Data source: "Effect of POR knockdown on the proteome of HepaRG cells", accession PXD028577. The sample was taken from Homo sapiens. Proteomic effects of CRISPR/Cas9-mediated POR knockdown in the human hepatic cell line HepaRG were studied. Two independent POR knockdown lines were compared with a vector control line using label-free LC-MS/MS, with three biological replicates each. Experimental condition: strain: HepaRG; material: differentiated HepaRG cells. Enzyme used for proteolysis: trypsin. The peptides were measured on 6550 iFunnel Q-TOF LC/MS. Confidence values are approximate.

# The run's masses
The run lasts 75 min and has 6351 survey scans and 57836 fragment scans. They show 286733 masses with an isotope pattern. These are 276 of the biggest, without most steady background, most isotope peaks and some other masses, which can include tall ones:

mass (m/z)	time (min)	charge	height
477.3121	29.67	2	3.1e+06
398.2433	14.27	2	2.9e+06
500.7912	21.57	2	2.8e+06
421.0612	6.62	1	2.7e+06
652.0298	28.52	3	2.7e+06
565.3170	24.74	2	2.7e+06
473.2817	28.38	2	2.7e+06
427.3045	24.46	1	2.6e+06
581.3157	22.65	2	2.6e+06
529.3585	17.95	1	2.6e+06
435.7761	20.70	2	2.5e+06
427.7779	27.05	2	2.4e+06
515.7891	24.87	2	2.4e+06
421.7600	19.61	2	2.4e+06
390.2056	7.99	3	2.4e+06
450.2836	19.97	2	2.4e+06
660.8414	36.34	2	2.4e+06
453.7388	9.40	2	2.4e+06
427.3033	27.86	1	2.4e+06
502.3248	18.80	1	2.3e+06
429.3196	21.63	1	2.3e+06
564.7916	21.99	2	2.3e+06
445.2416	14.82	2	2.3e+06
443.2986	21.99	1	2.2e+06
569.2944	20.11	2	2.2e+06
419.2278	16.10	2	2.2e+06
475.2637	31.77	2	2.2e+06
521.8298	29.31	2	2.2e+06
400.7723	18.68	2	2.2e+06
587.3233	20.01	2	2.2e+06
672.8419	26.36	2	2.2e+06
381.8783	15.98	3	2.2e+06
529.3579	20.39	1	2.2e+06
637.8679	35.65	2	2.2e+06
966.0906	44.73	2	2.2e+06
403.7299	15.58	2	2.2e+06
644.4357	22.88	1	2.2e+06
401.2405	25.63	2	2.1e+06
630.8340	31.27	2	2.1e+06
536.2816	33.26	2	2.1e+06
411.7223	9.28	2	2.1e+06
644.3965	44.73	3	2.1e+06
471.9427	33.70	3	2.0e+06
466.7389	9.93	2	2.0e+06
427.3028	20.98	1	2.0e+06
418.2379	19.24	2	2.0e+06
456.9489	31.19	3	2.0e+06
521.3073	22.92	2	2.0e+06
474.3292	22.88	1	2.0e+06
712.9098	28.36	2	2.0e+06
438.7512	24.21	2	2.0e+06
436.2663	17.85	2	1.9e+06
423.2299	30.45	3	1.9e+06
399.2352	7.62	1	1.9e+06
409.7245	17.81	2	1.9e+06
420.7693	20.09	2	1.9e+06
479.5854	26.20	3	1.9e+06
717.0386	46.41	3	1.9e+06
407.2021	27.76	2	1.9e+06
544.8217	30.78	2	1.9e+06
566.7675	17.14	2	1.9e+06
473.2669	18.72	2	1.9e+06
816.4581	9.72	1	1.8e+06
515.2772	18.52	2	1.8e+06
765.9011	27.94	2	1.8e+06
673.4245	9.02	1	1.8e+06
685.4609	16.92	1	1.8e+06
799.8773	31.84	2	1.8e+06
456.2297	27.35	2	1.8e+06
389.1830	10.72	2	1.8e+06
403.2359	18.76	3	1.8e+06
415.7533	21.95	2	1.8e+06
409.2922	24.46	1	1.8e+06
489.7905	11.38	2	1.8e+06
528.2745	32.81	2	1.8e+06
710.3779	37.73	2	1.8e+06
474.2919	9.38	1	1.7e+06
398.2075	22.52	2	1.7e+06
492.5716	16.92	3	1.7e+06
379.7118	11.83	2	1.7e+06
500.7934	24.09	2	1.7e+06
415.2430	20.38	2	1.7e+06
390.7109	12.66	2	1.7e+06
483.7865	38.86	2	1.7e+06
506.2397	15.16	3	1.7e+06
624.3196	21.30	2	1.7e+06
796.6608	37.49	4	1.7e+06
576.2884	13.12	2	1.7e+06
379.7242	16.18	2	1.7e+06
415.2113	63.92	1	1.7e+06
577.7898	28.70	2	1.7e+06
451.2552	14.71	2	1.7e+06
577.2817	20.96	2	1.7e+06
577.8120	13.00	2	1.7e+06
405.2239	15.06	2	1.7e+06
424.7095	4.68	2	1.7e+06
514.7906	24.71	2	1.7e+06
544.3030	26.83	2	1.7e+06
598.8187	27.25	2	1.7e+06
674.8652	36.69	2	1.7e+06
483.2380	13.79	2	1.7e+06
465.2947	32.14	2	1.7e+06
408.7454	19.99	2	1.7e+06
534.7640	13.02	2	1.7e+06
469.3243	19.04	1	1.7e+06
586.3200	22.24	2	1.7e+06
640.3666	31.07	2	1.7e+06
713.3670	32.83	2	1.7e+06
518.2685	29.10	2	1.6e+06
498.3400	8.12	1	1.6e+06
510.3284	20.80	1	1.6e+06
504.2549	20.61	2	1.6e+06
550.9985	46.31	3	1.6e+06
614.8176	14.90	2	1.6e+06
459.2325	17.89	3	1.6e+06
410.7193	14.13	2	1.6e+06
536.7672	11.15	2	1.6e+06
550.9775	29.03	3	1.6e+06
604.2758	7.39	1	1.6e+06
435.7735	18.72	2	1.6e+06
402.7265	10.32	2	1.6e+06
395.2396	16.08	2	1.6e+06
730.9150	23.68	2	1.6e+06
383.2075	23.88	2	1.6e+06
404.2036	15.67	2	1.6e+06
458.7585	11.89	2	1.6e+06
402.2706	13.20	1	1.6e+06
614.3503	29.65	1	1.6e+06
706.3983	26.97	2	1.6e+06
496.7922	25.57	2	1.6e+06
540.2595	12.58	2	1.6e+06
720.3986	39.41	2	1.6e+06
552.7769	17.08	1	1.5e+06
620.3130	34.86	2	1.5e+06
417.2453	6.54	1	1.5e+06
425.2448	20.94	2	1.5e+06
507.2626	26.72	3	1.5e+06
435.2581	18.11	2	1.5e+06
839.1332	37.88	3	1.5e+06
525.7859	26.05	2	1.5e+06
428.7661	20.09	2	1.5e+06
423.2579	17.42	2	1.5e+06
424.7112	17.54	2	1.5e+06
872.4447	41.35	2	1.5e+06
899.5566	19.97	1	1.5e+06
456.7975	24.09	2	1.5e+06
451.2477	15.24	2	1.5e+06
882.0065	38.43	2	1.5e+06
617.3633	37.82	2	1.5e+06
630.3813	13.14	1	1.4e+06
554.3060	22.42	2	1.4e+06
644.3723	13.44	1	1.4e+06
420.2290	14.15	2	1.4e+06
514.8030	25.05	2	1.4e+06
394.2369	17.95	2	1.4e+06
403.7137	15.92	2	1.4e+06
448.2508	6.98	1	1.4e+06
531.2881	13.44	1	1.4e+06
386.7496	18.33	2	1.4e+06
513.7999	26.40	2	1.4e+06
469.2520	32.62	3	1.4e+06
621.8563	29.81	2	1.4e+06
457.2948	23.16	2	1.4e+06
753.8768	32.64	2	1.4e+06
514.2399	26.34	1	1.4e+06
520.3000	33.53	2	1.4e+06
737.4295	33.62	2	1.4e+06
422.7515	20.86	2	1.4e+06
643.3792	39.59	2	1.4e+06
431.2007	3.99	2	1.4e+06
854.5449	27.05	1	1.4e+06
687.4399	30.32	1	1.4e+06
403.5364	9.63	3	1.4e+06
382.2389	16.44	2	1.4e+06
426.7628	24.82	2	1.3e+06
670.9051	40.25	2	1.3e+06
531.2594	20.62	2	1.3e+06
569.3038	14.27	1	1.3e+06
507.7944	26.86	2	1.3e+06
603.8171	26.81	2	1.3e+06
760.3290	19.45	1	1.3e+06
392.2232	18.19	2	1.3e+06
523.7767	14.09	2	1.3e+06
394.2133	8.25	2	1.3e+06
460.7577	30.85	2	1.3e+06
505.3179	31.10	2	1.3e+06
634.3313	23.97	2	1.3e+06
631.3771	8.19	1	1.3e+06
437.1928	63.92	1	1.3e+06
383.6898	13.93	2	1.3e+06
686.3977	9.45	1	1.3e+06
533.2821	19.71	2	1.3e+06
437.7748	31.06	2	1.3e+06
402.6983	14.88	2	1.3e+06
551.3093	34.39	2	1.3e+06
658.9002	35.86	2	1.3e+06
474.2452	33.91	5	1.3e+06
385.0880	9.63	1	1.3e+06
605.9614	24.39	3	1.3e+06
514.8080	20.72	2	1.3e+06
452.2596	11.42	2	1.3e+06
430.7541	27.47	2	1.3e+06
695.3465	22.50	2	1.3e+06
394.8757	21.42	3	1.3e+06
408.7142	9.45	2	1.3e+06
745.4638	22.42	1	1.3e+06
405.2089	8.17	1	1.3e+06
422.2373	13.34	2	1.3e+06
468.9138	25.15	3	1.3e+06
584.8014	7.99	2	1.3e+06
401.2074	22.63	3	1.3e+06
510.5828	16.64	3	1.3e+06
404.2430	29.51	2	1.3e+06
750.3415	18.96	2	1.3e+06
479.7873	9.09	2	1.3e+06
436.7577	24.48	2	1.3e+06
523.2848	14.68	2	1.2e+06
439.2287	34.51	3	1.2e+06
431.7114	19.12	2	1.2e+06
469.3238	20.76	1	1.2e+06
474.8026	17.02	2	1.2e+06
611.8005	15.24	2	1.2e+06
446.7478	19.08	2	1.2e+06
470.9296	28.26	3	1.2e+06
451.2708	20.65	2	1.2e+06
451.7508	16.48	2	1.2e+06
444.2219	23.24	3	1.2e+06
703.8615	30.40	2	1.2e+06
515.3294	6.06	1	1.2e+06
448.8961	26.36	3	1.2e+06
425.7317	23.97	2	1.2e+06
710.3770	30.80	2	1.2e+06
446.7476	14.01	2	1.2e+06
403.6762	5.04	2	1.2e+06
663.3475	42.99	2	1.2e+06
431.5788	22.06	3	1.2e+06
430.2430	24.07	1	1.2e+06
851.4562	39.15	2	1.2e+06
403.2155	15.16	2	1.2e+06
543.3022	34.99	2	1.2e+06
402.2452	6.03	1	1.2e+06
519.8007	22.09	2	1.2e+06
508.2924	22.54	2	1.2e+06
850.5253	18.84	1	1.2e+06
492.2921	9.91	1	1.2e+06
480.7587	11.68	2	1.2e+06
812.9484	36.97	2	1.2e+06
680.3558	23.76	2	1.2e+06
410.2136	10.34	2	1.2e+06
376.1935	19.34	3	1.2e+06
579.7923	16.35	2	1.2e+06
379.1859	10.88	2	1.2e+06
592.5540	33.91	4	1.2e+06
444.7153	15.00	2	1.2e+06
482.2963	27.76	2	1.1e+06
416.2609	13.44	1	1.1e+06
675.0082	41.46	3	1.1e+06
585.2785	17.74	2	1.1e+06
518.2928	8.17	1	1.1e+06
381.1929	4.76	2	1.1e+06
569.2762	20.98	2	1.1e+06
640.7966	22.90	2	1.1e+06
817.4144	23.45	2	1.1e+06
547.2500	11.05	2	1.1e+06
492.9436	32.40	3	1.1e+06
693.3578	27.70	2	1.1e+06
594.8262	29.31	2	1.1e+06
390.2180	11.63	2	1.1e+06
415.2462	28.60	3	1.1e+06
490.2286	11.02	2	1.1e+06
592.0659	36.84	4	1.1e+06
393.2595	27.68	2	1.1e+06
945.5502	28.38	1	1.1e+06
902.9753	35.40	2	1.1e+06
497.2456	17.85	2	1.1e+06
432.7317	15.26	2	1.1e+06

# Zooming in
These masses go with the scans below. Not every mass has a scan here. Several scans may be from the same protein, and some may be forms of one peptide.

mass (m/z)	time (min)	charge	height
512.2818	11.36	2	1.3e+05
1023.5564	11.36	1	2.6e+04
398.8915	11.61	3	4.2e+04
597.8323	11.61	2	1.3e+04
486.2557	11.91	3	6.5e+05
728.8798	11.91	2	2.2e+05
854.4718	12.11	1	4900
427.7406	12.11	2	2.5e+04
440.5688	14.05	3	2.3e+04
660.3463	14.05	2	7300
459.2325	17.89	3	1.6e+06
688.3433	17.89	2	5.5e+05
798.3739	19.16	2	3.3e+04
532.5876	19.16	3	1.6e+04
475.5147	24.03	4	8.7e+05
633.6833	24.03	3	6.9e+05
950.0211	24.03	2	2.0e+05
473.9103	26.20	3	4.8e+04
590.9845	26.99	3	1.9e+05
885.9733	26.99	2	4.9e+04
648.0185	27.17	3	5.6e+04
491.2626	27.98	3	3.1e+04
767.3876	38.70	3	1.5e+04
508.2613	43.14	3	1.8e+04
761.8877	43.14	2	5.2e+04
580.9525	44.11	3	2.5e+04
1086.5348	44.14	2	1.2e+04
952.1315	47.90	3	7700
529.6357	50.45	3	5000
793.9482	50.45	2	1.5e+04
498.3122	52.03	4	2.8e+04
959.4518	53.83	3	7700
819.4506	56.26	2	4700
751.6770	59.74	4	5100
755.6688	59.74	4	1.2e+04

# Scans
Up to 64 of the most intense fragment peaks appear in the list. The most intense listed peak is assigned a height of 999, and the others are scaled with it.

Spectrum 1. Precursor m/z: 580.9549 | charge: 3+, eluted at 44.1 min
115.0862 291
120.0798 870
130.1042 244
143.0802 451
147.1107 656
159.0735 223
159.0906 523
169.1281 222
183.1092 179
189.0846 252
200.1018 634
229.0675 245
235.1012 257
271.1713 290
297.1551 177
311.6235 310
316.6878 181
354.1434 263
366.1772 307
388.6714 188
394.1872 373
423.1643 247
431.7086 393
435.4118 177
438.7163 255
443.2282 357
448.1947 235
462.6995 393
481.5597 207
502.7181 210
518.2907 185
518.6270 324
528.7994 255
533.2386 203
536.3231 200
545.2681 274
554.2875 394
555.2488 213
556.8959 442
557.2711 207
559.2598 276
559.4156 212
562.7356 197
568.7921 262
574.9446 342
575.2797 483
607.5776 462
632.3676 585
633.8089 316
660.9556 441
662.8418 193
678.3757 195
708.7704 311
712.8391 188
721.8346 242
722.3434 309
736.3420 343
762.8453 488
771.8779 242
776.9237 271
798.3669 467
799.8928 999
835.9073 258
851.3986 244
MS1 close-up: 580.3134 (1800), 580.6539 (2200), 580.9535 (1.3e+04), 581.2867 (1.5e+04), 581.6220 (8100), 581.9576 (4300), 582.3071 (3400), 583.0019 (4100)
Fragment assignments: none
Peptide candidates: no reliable match

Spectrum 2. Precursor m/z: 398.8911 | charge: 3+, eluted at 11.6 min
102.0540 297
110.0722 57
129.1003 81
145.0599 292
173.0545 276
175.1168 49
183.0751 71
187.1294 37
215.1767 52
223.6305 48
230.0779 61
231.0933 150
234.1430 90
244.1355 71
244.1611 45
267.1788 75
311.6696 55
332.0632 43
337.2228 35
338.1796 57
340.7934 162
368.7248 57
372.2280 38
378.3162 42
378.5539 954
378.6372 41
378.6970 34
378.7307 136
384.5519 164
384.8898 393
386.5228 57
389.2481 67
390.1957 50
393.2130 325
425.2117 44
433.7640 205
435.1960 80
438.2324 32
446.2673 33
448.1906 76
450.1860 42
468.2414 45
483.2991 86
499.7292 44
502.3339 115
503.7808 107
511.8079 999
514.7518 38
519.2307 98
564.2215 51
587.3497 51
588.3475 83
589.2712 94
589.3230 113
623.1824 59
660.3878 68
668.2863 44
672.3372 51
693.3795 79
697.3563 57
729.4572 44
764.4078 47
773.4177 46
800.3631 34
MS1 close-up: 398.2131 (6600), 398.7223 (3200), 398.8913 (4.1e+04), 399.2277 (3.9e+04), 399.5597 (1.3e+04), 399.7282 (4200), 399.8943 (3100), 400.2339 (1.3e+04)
Fragment assignments:
y3 389.25
y4 502.33
y7 729.46
y8^2+ 433.76
y9^2+ 483.30
y10^2+ 511.81
b1 173.05
b2 230.08
y1-H2O 129.10
y3-NH3 372.23
b4-H2O 448.19
a1 145.06
precursor-NH3^3+ 393.21
imm. E 102.05
imm. H 110.07
Peptide candidates:
1. [+43.0058]-EGVHGGLINKK 0.90
Source protein: Profilin-1 (PFN1, P07737)

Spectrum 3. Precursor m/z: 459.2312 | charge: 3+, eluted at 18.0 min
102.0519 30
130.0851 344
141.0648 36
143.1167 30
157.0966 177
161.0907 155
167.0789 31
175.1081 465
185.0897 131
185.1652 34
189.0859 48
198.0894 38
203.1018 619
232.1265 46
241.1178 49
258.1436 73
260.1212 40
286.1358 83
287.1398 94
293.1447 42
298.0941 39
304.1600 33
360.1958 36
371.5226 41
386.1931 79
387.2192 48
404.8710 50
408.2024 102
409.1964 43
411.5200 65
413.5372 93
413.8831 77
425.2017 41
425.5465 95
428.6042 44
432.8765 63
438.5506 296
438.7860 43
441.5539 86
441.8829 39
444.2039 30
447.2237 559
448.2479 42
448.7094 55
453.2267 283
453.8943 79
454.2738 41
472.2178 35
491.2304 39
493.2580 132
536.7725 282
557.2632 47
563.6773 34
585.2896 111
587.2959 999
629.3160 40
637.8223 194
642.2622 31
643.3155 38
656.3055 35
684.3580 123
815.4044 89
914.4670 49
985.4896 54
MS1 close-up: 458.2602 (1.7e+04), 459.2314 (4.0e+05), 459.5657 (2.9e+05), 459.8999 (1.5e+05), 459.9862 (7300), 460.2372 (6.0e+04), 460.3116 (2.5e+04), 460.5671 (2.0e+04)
Fragment assignments:
y4 585.29
y4^2+ 293.14
y5 684.36
y6 815.40
y6^2+ 408.20
y7 914.47
y8 985.49
y8^2+ 493.26
y9^2+ 536.77
y10^2+ 587.30
y11^2+ 637.82
y11^3+ 425.55
b2 203.10
b2-H2O 185.09
b3-H2O 286.14
b5-H2O 444.20
a2 175.11
precursor-H2O^3+ 453.23
int. TS-CO 161.09
int. TS 189.09
int. SAV 258.14
int. TSA 260.12
int. HC[+57.0215] 298.09
Peptide candidates:
1. TTTSAVMVHC[+57.0215]LR 0.99
Source protein: Liver carboxylesterase 1 (CES1, P23141)

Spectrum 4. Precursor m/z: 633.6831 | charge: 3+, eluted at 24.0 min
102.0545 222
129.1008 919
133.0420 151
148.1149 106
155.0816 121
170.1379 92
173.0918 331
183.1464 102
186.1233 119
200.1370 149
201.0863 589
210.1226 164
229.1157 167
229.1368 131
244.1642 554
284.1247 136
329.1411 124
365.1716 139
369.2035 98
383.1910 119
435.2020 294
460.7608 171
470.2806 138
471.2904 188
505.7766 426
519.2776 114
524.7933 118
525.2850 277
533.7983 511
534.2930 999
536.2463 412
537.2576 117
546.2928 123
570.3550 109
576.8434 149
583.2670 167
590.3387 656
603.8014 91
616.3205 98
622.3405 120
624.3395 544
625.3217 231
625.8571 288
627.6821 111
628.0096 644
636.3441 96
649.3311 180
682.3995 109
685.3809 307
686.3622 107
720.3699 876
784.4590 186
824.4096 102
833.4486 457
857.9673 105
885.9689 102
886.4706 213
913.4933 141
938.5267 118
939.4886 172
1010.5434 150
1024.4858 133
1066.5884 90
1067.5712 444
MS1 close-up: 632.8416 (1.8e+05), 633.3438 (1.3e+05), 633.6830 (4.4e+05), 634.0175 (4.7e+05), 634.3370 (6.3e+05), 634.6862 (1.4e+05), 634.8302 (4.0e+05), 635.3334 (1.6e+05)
Fragment assignments:
y4 435.20
y5 536.25
y6 649.33
y7 720.37
y8 833.45
y13^2+ 686.36
y17^2+ 885.97
b2 186.12
b9 938.53
b10 1066.59
b10^2+ 533.80
b11^2+ 590.34
b12^2+ 625.86
b13^2+ 682.40
y1-H2O 129.10
b3-NH3 284.12
b4-NH3 383.19
b9-H2O^2+ 460.76
b10-H2O^2+ 524.79
b10-NH3^2+ 525.29
precursor-H2O^3+ 627.68
precursor-NH3^3+ 628.01
imm. E 102.05
imm. C(cam) 133.04
y17^2+ 13C 886.47
Peptide candidates:
1. KGDVKPLAEQIAITAGC[+57.0215]K 0.99
Source protein: Liver carboxylesterase 1 (CES1, P23141)
Further peaks fit a co-eluting peptide: AEGPEVDVNLPK (2+, m/z 634.33): b2 201.09, y2 244.16, y4 471.29, b6 583.27, y7 784.46, y8 913.49, y9 1010.54, b10 1024.49, y10 1067.57

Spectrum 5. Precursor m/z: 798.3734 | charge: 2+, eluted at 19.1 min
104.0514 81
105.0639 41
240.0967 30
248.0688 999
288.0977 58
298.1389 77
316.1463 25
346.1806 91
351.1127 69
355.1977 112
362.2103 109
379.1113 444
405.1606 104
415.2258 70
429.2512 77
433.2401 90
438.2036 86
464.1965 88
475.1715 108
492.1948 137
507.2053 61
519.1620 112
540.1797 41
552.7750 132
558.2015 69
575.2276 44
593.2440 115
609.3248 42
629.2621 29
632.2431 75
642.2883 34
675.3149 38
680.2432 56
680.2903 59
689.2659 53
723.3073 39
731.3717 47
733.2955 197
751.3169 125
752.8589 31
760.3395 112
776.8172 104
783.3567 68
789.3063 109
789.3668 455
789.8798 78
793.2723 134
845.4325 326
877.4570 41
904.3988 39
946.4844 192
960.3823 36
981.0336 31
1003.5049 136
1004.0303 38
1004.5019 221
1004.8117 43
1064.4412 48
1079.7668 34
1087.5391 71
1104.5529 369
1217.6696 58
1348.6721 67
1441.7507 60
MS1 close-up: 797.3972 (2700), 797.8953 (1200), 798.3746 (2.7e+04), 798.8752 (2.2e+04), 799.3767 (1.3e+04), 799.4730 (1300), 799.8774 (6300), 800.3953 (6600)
Fragment assignments:
y4 433.24
y8 845.43
y9 946.48
y10 1003.50
y11 1104.55
y11^2+ 552.78
y12^2+ 609.32
y13 1348.67
b2 248.07
b3 379.11
b4 492.19
b5 593.24
b7 751.32
b10 1064.44
y4-H2O 415.23
y11-NH3 1087.54
b5-H2O 575.23
b6-H2O 632.24
b7-H2O 733.30
a3 351.11
a4 464.20
precursor-H2O^2+ 789.37
int. MLT 346.18
int. C[+57.0215]ML 405.16
imm. M 104.05
Peptide candidates:
1. SC[+57.0215]MLTGTPESVQSAK 0.99
Source protein: Far upstream element-binding protein 1 (FUBP1, Q96AE4)

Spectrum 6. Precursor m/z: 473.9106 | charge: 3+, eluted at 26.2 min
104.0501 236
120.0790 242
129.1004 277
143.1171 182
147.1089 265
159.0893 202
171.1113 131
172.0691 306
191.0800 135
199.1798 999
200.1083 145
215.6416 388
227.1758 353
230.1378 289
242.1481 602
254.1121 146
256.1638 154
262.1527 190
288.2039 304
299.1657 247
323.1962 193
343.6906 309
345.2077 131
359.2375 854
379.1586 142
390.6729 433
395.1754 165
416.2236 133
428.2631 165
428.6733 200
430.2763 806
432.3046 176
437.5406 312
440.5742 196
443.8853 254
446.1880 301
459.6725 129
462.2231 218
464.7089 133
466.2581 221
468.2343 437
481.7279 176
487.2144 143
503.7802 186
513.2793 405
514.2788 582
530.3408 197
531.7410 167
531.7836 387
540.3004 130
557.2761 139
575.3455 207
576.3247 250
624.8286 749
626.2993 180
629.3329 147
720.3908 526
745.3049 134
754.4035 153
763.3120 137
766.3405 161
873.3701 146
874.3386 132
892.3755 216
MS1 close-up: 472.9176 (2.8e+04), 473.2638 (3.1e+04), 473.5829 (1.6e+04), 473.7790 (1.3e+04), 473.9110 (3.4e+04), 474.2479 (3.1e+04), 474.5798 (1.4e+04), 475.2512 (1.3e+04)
Fragment assignments:
y2 288.20
y3 359.24
y4 430.28
y4^2+ 215.64
y10^2+ 531.78
y11^2+ 624.83
b2 172.07
b7^2+ 390.67
b8^2+ 446.19
b7-NH3 763.31
b8-H2O 873.37
b8-NH3 874.34
b9-NH3^2+ 487.21
precursor-NH3^3+ 468.23
int. VAA 242.15
int. AAL 256.16
imm. W 159.09
Peptide candidates:
1. GNWGHLDQ[-17.0265]VAALR 0.35
Source protein: Liver carboxylesterase 1 (CES1, P23141), if the peptide is right

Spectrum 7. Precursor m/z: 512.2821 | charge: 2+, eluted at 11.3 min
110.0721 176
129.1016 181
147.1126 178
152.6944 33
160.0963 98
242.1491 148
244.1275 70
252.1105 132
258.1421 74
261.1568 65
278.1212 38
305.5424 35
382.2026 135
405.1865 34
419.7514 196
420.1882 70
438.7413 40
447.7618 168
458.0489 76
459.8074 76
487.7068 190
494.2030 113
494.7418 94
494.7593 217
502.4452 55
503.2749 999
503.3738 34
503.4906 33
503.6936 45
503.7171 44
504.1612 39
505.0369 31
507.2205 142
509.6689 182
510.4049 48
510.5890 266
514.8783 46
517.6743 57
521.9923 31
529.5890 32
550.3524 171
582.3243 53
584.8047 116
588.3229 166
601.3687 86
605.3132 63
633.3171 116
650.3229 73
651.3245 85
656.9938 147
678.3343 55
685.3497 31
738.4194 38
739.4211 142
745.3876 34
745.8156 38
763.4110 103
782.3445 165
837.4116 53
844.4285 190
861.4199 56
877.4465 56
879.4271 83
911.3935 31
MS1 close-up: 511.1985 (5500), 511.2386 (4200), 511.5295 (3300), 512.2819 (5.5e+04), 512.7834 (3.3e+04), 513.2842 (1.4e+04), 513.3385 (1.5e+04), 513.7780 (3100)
Fragment assignments:
y1 147.11
y2 261.16
y6 601.37
y7 738.42
y9^2+ 447.76
b7 650.32
b8 763.41
b8^2+ 382.20
b9 877.45
y1-H2O 129.10
y2-NH3 244.13
b4-H2O 405.19
b8-H2O 745.39
a3 258.14
precursor-H2O^2+ 503.27
int. HGG 252.11
imm. H 110.07
Peptide candidates:
1. EGVHGGLINK 0.98
Source protein: Profilin-1 (PFN1, P07737)

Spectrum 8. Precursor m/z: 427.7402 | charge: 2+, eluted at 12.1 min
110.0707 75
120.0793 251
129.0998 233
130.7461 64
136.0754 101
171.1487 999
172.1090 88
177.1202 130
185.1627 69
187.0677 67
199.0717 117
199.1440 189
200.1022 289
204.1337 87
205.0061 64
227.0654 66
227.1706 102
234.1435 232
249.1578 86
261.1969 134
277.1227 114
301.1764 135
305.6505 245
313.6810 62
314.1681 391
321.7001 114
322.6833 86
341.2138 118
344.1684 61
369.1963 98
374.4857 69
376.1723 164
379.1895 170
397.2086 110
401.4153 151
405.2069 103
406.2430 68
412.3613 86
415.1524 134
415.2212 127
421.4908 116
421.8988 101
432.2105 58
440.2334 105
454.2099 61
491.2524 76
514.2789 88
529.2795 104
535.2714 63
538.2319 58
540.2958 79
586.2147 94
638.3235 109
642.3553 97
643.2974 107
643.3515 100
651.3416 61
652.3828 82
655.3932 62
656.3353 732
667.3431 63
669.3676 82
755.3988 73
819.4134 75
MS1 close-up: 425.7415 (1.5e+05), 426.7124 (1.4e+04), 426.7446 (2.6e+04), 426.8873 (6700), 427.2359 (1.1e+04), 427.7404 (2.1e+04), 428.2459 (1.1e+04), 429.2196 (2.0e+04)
Fragment assignments:
y2 204.13
y6 656.34
y7 755.40
b2 199.14
b3 314.17
b4 415.22
b5 514.28
b6 651.34
y6-H2O 638.32
y7-H2O^2+ 369.20
b4-H2O 397.21
a2 171.15
imm. H 110.07
Peptide candidates:
1. VVDTVHGK 0.95
Source protein: Liver carboxylesterase 1 (CES1, P23141)

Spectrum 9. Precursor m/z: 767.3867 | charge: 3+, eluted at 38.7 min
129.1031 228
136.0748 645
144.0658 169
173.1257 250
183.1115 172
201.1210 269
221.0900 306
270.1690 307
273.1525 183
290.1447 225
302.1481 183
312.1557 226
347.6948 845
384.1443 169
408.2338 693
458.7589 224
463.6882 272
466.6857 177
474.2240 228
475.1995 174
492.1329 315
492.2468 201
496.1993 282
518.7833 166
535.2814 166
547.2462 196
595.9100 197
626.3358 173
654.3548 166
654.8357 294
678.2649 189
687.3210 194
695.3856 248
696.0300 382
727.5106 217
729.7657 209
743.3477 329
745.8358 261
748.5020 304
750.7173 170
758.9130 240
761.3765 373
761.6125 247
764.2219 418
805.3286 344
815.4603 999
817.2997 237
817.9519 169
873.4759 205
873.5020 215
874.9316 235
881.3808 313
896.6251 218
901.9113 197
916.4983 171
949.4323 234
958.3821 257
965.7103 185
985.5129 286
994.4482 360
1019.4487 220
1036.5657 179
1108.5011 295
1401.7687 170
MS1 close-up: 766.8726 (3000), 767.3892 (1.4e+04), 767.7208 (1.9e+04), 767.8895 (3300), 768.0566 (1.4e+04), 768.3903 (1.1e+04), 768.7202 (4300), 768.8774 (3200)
Fragment assignments:
y7 815.46
y7^2+ 408.23
y8 916.50
y8^2+ 458.76
b2 201.12
b7 881.38
b8 994.45
b9 1108.50
y12-H2O 1401.77
b2-H2O 183.11
b3-H2O 312.16
a2 173.13
precursor-H2O^3+ 761.38
int. NIYT 492.25
imm. Y 136.07
Peptide candidates:
1. LSEDC[+57.0215]LYLNIYTPADLTKK[+43.0058] 0.35
2. LSEDC[+57.0215]LYLNIYTPADLTK[+43.0058]K 0.05
These differ only in where the modification sits.
Source protein: Liver carboxylesterase 1 (CES1, P23141) (or a close relative), if the peptide is right

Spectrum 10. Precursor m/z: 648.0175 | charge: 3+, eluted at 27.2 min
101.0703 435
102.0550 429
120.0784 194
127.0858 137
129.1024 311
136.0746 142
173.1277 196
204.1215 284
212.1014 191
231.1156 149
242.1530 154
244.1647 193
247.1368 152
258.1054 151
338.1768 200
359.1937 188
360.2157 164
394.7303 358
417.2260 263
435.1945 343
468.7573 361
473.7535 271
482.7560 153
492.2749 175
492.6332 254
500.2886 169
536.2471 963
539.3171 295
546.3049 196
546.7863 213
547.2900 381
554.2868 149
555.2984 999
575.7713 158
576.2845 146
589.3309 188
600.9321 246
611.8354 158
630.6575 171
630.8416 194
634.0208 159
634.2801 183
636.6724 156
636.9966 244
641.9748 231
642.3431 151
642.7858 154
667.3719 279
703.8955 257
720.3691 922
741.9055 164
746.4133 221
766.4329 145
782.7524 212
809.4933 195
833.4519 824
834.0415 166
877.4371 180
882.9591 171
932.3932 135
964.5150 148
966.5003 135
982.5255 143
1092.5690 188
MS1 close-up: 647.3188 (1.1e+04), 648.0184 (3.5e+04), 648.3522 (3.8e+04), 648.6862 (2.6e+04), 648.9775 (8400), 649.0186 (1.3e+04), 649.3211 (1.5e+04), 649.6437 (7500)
Fragment assignments: none
Peptide candidates: no reliable match

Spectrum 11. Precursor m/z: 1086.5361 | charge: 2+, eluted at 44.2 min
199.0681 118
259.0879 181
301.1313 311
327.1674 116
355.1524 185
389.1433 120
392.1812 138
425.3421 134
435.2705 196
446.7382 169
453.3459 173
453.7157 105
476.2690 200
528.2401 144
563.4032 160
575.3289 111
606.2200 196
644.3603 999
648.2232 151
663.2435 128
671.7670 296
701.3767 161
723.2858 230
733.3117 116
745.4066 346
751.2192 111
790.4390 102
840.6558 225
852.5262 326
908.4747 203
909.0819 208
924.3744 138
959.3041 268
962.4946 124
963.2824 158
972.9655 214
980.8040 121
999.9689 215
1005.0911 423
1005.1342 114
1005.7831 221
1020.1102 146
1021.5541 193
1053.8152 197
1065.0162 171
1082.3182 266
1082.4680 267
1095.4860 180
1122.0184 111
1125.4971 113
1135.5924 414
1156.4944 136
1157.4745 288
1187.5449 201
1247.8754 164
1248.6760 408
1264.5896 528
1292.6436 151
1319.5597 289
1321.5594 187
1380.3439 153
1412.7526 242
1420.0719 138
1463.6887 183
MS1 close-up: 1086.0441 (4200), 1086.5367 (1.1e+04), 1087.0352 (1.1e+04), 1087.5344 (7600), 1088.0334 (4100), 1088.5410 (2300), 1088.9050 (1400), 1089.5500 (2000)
Fragment assignments:
y4 476.27
y6 644.36
y7 745.41
y8 908.47
y9 1021.55
y10 1135.59
y11 1248.68
b5 648.22
b7 924.37
b10 1264.59
y17-NH3^2+ 999.97
Peptide candidates:
1. [+43.0058]-LSEDC[+57.0215]LYLNIYTPADLTK 0.40
Source protein: Liver carboxylesterase 1 (CES1, P23141) (or a close relative), if the peptide is right

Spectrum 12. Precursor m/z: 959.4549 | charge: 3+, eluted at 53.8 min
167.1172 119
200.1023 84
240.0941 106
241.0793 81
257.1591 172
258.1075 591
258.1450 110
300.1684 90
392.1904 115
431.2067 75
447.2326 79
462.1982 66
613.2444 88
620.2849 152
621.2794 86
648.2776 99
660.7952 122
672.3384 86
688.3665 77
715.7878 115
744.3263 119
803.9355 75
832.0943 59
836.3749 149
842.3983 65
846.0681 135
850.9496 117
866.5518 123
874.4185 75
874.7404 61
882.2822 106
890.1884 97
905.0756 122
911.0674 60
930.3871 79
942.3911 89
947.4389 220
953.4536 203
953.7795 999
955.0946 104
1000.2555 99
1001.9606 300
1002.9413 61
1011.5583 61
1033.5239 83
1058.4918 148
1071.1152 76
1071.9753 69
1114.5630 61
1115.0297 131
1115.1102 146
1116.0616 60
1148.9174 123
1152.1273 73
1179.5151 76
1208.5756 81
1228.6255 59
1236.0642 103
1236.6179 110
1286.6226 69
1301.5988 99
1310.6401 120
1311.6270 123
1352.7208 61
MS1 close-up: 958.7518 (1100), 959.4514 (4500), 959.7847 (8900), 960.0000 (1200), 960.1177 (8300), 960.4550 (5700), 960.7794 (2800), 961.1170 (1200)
Fragment assignments:
y6 688.37
y16^2+ 953.45
y17^2+ 1001.96
y18^2+ 1058.49
y19^2+ 1115.03
y21^2+ 1236.62
b2 258.11
b4 462.20
b5 648.28
y2-H2O 257.16
y2-NH3 258.15
y22-NH3^2+ 1301.60
b2-H2O 240.09
b2-NH3 241.08
b6-NH3 744.33
a5 620.28
precursor-NH3^3+ 953.78
int. WL 300.17
Peptide candidates:
1. QEFGWLIPMQLM[+15.9949]SYPLSEGQLDQK plus a sodium ion in place of a proton (+21.982 Da), site not determined 0.30
2. QEFGWLIPM[+15.9949]QLMSYPLSEGQLDQK and a sodium ion in place of a proton (+21.982 Da), position not fixed by the fragments 0.10
These differ only in where the modification sits.
Source protein: Liver carboxylesterase 1 (CES1, P23141), if the peptide is right

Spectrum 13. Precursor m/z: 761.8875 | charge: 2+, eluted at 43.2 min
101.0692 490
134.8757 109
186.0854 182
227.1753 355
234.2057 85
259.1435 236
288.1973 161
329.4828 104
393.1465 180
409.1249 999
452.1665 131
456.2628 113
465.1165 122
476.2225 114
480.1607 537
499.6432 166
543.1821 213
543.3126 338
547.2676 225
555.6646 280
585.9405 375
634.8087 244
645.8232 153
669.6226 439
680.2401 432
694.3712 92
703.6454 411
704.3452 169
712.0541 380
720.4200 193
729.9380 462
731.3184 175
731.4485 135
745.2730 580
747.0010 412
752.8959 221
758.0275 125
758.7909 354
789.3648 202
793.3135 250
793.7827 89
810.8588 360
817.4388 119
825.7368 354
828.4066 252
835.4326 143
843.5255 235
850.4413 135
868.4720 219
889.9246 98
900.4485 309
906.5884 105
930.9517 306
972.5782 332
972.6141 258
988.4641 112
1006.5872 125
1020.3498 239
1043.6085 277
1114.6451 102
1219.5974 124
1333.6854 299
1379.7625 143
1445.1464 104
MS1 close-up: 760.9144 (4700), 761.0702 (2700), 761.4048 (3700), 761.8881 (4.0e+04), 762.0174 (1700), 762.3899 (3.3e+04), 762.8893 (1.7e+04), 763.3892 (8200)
Fragment assignments:
y2 288.20
y7 843.53
y8 972.58
y9 1043.61
y10 1114.65
y12 1379.76
b3 409.12
b4 480.16
b6 680.24
b7 793.31
a4 452.17
precursor-H2O^2+ 752.90
imm. Q 101.07
Peptide candidates:
1. C[+39.9949]QHAAEIITDLLR 0.85
Source protein: Far upstream element-binding protein 1 (FUBP1, Q96AE4)

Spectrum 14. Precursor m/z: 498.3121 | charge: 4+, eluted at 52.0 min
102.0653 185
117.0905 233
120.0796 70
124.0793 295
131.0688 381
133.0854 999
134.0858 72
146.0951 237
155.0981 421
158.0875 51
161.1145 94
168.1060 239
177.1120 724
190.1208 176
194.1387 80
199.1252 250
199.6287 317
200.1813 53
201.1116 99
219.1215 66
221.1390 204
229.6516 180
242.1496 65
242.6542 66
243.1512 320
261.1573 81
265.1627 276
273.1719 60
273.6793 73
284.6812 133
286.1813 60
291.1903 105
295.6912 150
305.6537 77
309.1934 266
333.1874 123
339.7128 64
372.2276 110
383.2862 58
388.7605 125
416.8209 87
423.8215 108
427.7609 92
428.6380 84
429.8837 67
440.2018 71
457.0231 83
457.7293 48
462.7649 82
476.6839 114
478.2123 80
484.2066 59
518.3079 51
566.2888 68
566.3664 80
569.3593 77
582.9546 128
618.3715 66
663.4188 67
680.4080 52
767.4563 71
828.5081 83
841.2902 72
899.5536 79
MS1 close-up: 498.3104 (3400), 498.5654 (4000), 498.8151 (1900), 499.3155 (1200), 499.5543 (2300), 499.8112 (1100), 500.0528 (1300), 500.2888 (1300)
Fragment assignments: none
Peptide candidates: not identified

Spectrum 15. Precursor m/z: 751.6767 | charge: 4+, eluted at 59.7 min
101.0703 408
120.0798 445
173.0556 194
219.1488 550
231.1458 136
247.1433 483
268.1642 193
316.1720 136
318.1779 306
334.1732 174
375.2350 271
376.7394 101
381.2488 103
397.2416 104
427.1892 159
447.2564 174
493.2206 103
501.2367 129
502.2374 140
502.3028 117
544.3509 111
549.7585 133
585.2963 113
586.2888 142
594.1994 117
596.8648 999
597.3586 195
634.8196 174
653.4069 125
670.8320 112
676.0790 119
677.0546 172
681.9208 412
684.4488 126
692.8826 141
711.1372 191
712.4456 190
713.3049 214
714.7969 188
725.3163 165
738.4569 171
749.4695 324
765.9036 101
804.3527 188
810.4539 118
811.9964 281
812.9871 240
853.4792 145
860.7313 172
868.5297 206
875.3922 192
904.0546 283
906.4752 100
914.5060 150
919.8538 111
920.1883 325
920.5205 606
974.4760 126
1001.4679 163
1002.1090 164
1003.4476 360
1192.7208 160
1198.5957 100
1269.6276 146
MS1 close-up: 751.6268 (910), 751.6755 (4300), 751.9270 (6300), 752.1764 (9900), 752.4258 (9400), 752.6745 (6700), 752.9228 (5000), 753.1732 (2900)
Fragment assignments:
y7 749.47
y7^2+ 375.24
y11 1192.72
y11^2+ 596.86
y12^2+ 653.41
y13^2+ 681.92
y14^2+ 738.46
y15^2+ 812.00
y16^2+ 868.53
y17^2+ 904.05
y19^2+ 1002.11
y26^3+ 919.85
b2 247.14
b3 334.17
b4 447.26
b9 1001.47
a2 219.15
int. PVA 268.16
int. PVAI 381.25
imm. Q 101.07
imm. F 120.08
y26^3+ 13C 920.19
y26^3+ 13C2 920.52
Peptide candidates:
1. FVSLEGFAQPVAIFLGIPFAKPPLGPLR + a sodium ion in place of a proton (+21.982 Da) (site open) 0.40
Source protein: Liver carboxylesterase 1 (CES1, P23141), if the peptide is right

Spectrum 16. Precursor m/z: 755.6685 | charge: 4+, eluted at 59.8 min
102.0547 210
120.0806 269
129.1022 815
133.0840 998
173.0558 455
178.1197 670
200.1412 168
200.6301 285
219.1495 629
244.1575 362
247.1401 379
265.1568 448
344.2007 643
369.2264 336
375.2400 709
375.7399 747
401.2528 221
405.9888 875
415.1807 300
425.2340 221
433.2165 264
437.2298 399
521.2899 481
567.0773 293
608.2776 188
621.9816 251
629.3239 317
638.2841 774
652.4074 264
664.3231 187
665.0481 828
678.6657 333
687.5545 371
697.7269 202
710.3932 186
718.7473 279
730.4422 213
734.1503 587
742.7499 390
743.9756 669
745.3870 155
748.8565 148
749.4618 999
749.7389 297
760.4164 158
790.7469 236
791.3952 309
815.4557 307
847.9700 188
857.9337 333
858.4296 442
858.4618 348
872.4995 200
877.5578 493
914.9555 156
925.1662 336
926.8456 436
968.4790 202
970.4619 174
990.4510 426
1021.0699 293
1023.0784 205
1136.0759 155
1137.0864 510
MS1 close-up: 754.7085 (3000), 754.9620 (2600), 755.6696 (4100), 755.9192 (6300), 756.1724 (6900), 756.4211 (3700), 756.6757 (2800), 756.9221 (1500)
Fragment assignments: none
Peptide candidates: no confident match

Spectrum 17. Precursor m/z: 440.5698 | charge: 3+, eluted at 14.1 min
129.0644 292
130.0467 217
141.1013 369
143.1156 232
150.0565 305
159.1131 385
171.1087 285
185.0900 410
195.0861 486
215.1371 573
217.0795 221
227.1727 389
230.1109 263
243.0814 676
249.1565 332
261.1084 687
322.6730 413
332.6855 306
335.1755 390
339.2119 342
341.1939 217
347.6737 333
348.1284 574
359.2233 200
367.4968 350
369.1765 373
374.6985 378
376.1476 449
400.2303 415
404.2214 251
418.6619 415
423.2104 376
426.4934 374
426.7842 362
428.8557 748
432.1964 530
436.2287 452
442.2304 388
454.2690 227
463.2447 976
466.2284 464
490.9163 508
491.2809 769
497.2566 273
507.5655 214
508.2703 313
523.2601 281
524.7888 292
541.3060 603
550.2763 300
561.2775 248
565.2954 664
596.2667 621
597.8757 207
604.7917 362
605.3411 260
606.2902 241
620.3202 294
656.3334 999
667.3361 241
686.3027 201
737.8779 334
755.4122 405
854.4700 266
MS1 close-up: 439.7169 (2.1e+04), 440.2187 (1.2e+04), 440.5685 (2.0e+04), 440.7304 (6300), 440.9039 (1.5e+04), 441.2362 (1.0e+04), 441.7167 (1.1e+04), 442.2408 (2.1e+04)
Fragment assignments:
y3 341.19
y5 541.31
y6 656.33
y7 755.41
y8 854.47
y10^2+ 524.79
b2 185.09
b4 369.18
b5 466.23
b6 565.30
Peptide candidates:
1. PSSPPVVDTVHGK 0.99
Source protein: Liver carboxylesterase 1 (CES1, P23141)

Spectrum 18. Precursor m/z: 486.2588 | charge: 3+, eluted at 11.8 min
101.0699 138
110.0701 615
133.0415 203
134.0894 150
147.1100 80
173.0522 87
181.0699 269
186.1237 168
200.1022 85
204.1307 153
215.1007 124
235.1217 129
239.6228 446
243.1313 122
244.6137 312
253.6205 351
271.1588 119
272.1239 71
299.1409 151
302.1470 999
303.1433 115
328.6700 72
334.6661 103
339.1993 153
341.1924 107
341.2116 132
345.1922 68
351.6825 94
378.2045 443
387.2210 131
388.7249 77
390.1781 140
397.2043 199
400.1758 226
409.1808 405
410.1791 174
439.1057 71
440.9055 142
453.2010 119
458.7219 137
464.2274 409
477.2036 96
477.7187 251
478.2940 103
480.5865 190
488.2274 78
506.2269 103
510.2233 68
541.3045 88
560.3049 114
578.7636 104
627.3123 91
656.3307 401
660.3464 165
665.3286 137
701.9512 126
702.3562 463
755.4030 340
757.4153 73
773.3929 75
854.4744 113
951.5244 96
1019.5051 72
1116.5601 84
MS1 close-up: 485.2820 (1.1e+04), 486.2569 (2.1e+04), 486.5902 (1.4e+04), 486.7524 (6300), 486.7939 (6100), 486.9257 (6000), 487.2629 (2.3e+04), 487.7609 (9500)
Compared with scan 17, the neutral mass is about 137.07 Da heavier. Shared peaks include that scan's y3, y5, y6, y7 and y8. Moved by the same mass: that scan's b6 to 702.36 (b7 here).
Fragment assignments:
y1 147.11
y2 204.13
y3 341.19
y5 541.30
y5^2+ 271.16
y6 656.33
y6^2+ 328.67
y7 755.40
y7^2+ 378.20
y8 854.47
y9 951.52
y13^2+ 660.35
b2 235.12
b4 409.18
b5 506.23
b5^2+ 253.62
b6^2+ 302.15
b7 702.36
b7^2+ 351.68
b9^2+ 458.72
b11 1116.56
b12^2+ 627.31
y2-H2O 186.12
b5-H2O 488.23
b5-H2O^2+ 244.61
precursor-NH3^3+ 480.59
int. VD 215.10
int. PSS 272.12
imm. H 110.07
Peptide candidates:
1. HPSSPPVVDTVHGK 0.99
Source protein: Liver carboxylesterase 1 (CES1, P23141)

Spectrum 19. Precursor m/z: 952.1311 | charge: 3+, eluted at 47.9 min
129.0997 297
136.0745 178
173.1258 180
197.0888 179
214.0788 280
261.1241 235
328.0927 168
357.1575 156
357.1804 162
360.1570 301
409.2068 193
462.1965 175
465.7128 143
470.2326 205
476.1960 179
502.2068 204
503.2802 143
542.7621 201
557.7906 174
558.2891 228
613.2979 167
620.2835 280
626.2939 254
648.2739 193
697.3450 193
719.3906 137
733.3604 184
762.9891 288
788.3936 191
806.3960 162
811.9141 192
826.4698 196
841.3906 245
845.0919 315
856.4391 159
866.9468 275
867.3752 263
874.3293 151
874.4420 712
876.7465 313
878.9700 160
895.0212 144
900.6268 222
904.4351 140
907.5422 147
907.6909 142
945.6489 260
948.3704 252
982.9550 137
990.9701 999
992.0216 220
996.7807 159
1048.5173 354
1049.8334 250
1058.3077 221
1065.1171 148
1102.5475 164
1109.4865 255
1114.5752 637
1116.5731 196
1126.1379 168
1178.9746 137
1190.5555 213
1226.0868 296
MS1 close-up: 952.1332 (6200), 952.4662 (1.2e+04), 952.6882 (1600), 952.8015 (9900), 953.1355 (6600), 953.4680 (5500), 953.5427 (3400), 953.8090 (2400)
Fragment assignments:
y4 503.28
y7^2+ 409.21
y8 904.44
y10 1114.58
y10^2+ 557.79
y17^2+ 990.97
b4 462.20
b5 648.27
b7 874.44
b9 1102.55
b7-H2O 856.44
a5 620.28
int. PMQ 357.16
imm. Y 136.07
y10^2+ 13C 558.29
Peptide candidates:
1. QEFGWLIPMQLM[+15.9949]SYPLSEGQLDQK 0.65
2. QEFGWLIPM[+15.9949]QLMSYPLSEGQLDQK 0.25
These differ only in where the modification sits.
Source protein: Liver carboxylesterase 1 (CES1, P23141)

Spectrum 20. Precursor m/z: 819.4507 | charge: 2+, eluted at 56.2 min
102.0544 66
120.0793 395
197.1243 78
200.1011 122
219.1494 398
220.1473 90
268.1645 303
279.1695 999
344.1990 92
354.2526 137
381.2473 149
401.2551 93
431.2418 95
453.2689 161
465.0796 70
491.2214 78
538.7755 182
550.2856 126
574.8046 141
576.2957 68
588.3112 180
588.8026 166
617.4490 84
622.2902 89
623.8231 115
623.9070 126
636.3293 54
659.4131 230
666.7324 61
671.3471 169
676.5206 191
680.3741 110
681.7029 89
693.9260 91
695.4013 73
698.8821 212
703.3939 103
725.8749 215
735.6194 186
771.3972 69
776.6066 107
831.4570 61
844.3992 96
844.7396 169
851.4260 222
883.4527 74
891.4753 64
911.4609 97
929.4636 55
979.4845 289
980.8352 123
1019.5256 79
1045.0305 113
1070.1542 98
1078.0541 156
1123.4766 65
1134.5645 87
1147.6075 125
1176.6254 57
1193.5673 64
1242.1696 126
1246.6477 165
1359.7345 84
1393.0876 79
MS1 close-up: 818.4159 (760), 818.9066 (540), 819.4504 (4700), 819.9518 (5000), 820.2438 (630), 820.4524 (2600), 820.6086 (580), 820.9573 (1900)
Fragment assignments:
y2 279.17
y6 659.41
b5 576.30
b8 851.43
b9 979.48
b12 1246.65
b13 1359.73
a2 219.15
int. PVA 268.16
int. PVAI 381.25
imm. E 102.05
imm. F 120.08
Peptide candidates:
1. FVSLEGFAQPVAIFL 0.80
Source protein: Liver carboxylesterase 1 (CES1, P23141), if the peptide is right

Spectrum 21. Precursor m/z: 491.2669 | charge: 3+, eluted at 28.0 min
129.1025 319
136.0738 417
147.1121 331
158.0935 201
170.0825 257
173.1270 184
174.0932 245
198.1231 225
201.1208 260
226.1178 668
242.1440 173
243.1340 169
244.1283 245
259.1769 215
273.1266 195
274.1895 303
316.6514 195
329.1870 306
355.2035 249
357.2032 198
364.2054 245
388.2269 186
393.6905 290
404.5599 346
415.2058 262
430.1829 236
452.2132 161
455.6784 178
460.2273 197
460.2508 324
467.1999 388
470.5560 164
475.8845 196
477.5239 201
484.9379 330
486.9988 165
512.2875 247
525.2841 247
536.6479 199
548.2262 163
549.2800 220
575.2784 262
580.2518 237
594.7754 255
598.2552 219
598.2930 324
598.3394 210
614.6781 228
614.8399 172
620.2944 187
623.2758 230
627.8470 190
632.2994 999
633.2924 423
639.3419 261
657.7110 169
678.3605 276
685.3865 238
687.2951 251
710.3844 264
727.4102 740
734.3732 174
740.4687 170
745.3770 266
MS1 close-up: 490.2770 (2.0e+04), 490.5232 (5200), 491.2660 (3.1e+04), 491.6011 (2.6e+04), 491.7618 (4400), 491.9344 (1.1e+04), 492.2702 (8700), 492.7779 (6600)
Fragment assignments:
y2 274.19
y5 575.28
y6 632.30
y6^2+ 316.65
y7 745.38
y11^2+ 614.84
b3 244.13
b7 727.41
b7^2+ 364.21
y1-NH3 158.09
y10-H2O^2+ 549.28
b3-H2O 226.12
b6-NH3 639.34
b7-NH3 710.38
b7-H2O^2+ 355.20
Peptide candidates:
1. GSVIQK[+43.0058]ALGGEDVR 0.35
Source protein: Alpha-2-HS-glycoprotein (AHSG, P12763, Bos taurus), a common contaminant, if the peptide is right

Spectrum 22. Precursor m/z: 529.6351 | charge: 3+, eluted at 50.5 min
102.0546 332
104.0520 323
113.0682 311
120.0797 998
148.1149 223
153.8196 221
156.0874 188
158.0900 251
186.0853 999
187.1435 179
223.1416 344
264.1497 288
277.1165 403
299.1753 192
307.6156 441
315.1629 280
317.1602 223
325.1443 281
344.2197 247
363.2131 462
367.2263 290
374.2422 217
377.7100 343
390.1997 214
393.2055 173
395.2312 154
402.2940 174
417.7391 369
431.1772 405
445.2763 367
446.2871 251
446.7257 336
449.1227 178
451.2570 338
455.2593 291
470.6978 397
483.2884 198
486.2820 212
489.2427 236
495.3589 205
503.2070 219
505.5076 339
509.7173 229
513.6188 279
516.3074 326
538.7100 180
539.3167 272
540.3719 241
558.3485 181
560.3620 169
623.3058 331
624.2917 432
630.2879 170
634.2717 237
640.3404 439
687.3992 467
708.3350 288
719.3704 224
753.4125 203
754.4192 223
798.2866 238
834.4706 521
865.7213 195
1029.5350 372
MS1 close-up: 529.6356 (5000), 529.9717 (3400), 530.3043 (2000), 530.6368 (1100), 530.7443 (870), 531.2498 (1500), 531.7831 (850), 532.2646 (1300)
Fragment assignments:
y4 374.24
y5 445.28
y5^2+ 223.14
y7 687.40
y8 834.47
y8^2+ 417.74
b2 186.09
b6 640.34
b9 1029.54
b4-NH3 395.23
a2 158.09
int. IFE 390.20
int. NLIN 455.26
int. NNIF 489.24
imm. E 102.05
imm. F 120.08
Peptide candidates:
1. ANLINNIFELAGLGK 0.99
Source protein: Leucyl-cystinyl aminopeptidase (LNPEP, Q9UIQ6)

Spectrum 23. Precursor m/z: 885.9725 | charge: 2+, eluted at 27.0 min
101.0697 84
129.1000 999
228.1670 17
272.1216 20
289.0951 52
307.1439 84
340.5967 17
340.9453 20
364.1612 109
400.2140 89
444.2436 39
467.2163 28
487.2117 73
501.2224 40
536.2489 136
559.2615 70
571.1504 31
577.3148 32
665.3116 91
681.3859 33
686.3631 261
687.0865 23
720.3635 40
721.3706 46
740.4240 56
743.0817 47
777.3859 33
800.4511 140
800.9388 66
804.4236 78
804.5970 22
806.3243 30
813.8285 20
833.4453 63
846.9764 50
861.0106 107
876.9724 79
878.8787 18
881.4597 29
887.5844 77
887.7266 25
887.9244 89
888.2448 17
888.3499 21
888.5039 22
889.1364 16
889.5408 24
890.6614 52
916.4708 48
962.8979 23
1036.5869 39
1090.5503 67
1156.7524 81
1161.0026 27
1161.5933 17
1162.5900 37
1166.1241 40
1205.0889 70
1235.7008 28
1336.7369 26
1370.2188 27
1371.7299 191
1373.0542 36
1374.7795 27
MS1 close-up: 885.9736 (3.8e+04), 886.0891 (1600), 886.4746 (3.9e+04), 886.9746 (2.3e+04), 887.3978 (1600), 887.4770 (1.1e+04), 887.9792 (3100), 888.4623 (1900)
Against scan 4, this peptide measures about 128.10 Da lighter. Shared peaks include that scan's y5, y7, y8 and y13^2+.
Fragment assignments:
y2 307.14
y3 364.16
y5 536.25
y7 720.36
y8 833.45
y10 1090.55
y11 1161.59
y13 1371.73
y13^2+ 686.36
b3 272.12
b4 400.21
b7 681.39
b12 1235.70
b13 1336.74
y1-H2O 129.10
precursor-H2O^2+ 876.97
int. AGC[+57.0215] 289.10
imm. Q 101.07
Peptide candidates:
1. GDVKPLAEQIAITAGC[+57.0215]K 0.99
Source protein: Liver carboxylesterase 1 (CES1, P23141)

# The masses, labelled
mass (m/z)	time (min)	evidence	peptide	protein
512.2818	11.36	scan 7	EGVHGGLINK	PFN1
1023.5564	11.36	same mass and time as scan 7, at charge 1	EGVHGGLINK	PFN1
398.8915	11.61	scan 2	[+43.0058]-EGVHGGLINKK	PFN1
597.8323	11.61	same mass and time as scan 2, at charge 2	[+43.0058]-EGVHGGLINKK	PFN1
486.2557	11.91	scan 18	HPSSPPVVDTVHGK	CES1
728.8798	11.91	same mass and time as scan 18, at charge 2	HPSSPPVVDTVHGK	CES1
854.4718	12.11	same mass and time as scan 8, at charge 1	VVDTVHGK	CES1
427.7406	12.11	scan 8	VVDTVHGK	CES1
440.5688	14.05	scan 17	PSSPPVVDTVHGK	CES1
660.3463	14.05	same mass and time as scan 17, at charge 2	PSSPPVVDTVHGK	CES1
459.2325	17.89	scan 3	TTTSAVMVHC[+57.0215]LR	CES1
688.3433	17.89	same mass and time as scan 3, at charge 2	TTTSAVMVHC[+57.0215]LR	CES1
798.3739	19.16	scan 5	SC[+57.0215]MLTGTPESVQSAK	FUBP1
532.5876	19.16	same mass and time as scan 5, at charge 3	SC[+57.0215]MLTGTPESVQSAK	FUBP1
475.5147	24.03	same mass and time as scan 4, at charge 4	KGDVKPLAEQIAITAGC[+57.0215]K	CES1
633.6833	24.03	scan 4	KGDVKPLAEQIAITAGC[+57.0215]K	CES1
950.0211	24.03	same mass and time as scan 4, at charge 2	KGDVKPLAEQIAITAGC[+57.0215]K	CES1
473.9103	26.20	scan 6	GNWGHLDQ[-17.0265]VAALR (only a guess)	CES1, if the peptide is right
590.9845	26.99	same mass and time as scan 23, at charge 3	GDVKPLAEQIAITAGC[+57.0215]K	CES1
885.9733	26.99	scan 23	GDVKPLAEQIAITAGC[+57.0215]K	CES1
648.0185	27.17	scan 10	unknown	-
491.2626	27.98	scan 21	GSVIQK[+43.0058]ALGGEDVR (only a guess)	AHSG of Bos taurus, a contaminant, if the peptide is right
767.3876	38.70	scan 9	LSEDC[+57.0215]LYLNIYTPADLTKK[+43.0058] (only a guess)	CES1 (or a close relative), if the peptide is right
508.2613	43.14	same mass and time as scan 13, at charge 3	C[+39.9949]QHAAEIITDLLR	FUBP1
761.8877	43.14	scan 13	C[+39.9949]QHAAEIITDLLR	FUBP1
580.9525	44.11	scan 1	unknown	-
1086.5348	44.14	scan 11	[+43.0058]-LSEDC[+57.0215]LYLNIYTPADLTK (only a guess)	CES1 (or a close relative), if the peptide is right
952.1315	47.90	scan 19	QEFGWLIPMQLM[+15.9949]SYPLSEGQLDQK (site uncertain)	CES1
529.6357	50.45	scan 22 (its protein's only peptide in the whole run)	ANLINNIFELAGLGK	LNPEP (rests on one peptide)
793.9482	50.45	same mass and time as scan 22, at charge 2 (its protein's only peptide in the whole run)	ANLINNIFELAGLGK	LNPEP (rests on one peptide)
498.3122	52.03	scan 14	unknown	-
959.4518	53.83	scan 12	QEFGWLIPMQLM[+15.9949]SYPLSEGQLDQK with a sodium ion in place of a proton (+21.982 Da); the site is not settled (only a guess)	CES1, if the peptide is right
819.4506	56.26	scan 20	FVSLEGFAQPVAIFL (uncertain)	CES1, if the peptide is right
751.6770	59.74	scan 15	FVSLEGFAQPVAIFLGIPFAKPPLGPLR with a sodium ion in place of a proton (+21.982 Da) (unlocalised) (only a guess)	CES1, if the peptide is right
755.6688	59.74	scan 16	unknown	-

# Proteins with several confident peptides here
- Scans 2 and 7: 2 peptides of Profilin-1 (PFN1, P07737). These scans cover residues 117-127 of its 140 residues.
- Scans 3, 4, 8, 17, 18, 19 and 23: 7 peptides of Liver carboxylesterase 1 (CES1, P23141). These scans cover residues 19-32, 258-287 and 353-376 of its 567 residues. Scans 6, 9, 11, 12, 15 and 20 may belong here too.
- Scans 5 and 13: 2 peptides of Far upstream element-binding protein 1 (FUBP1, Q96AE4). These scans cover residues 147-161 and 332-344 of its 644 residues.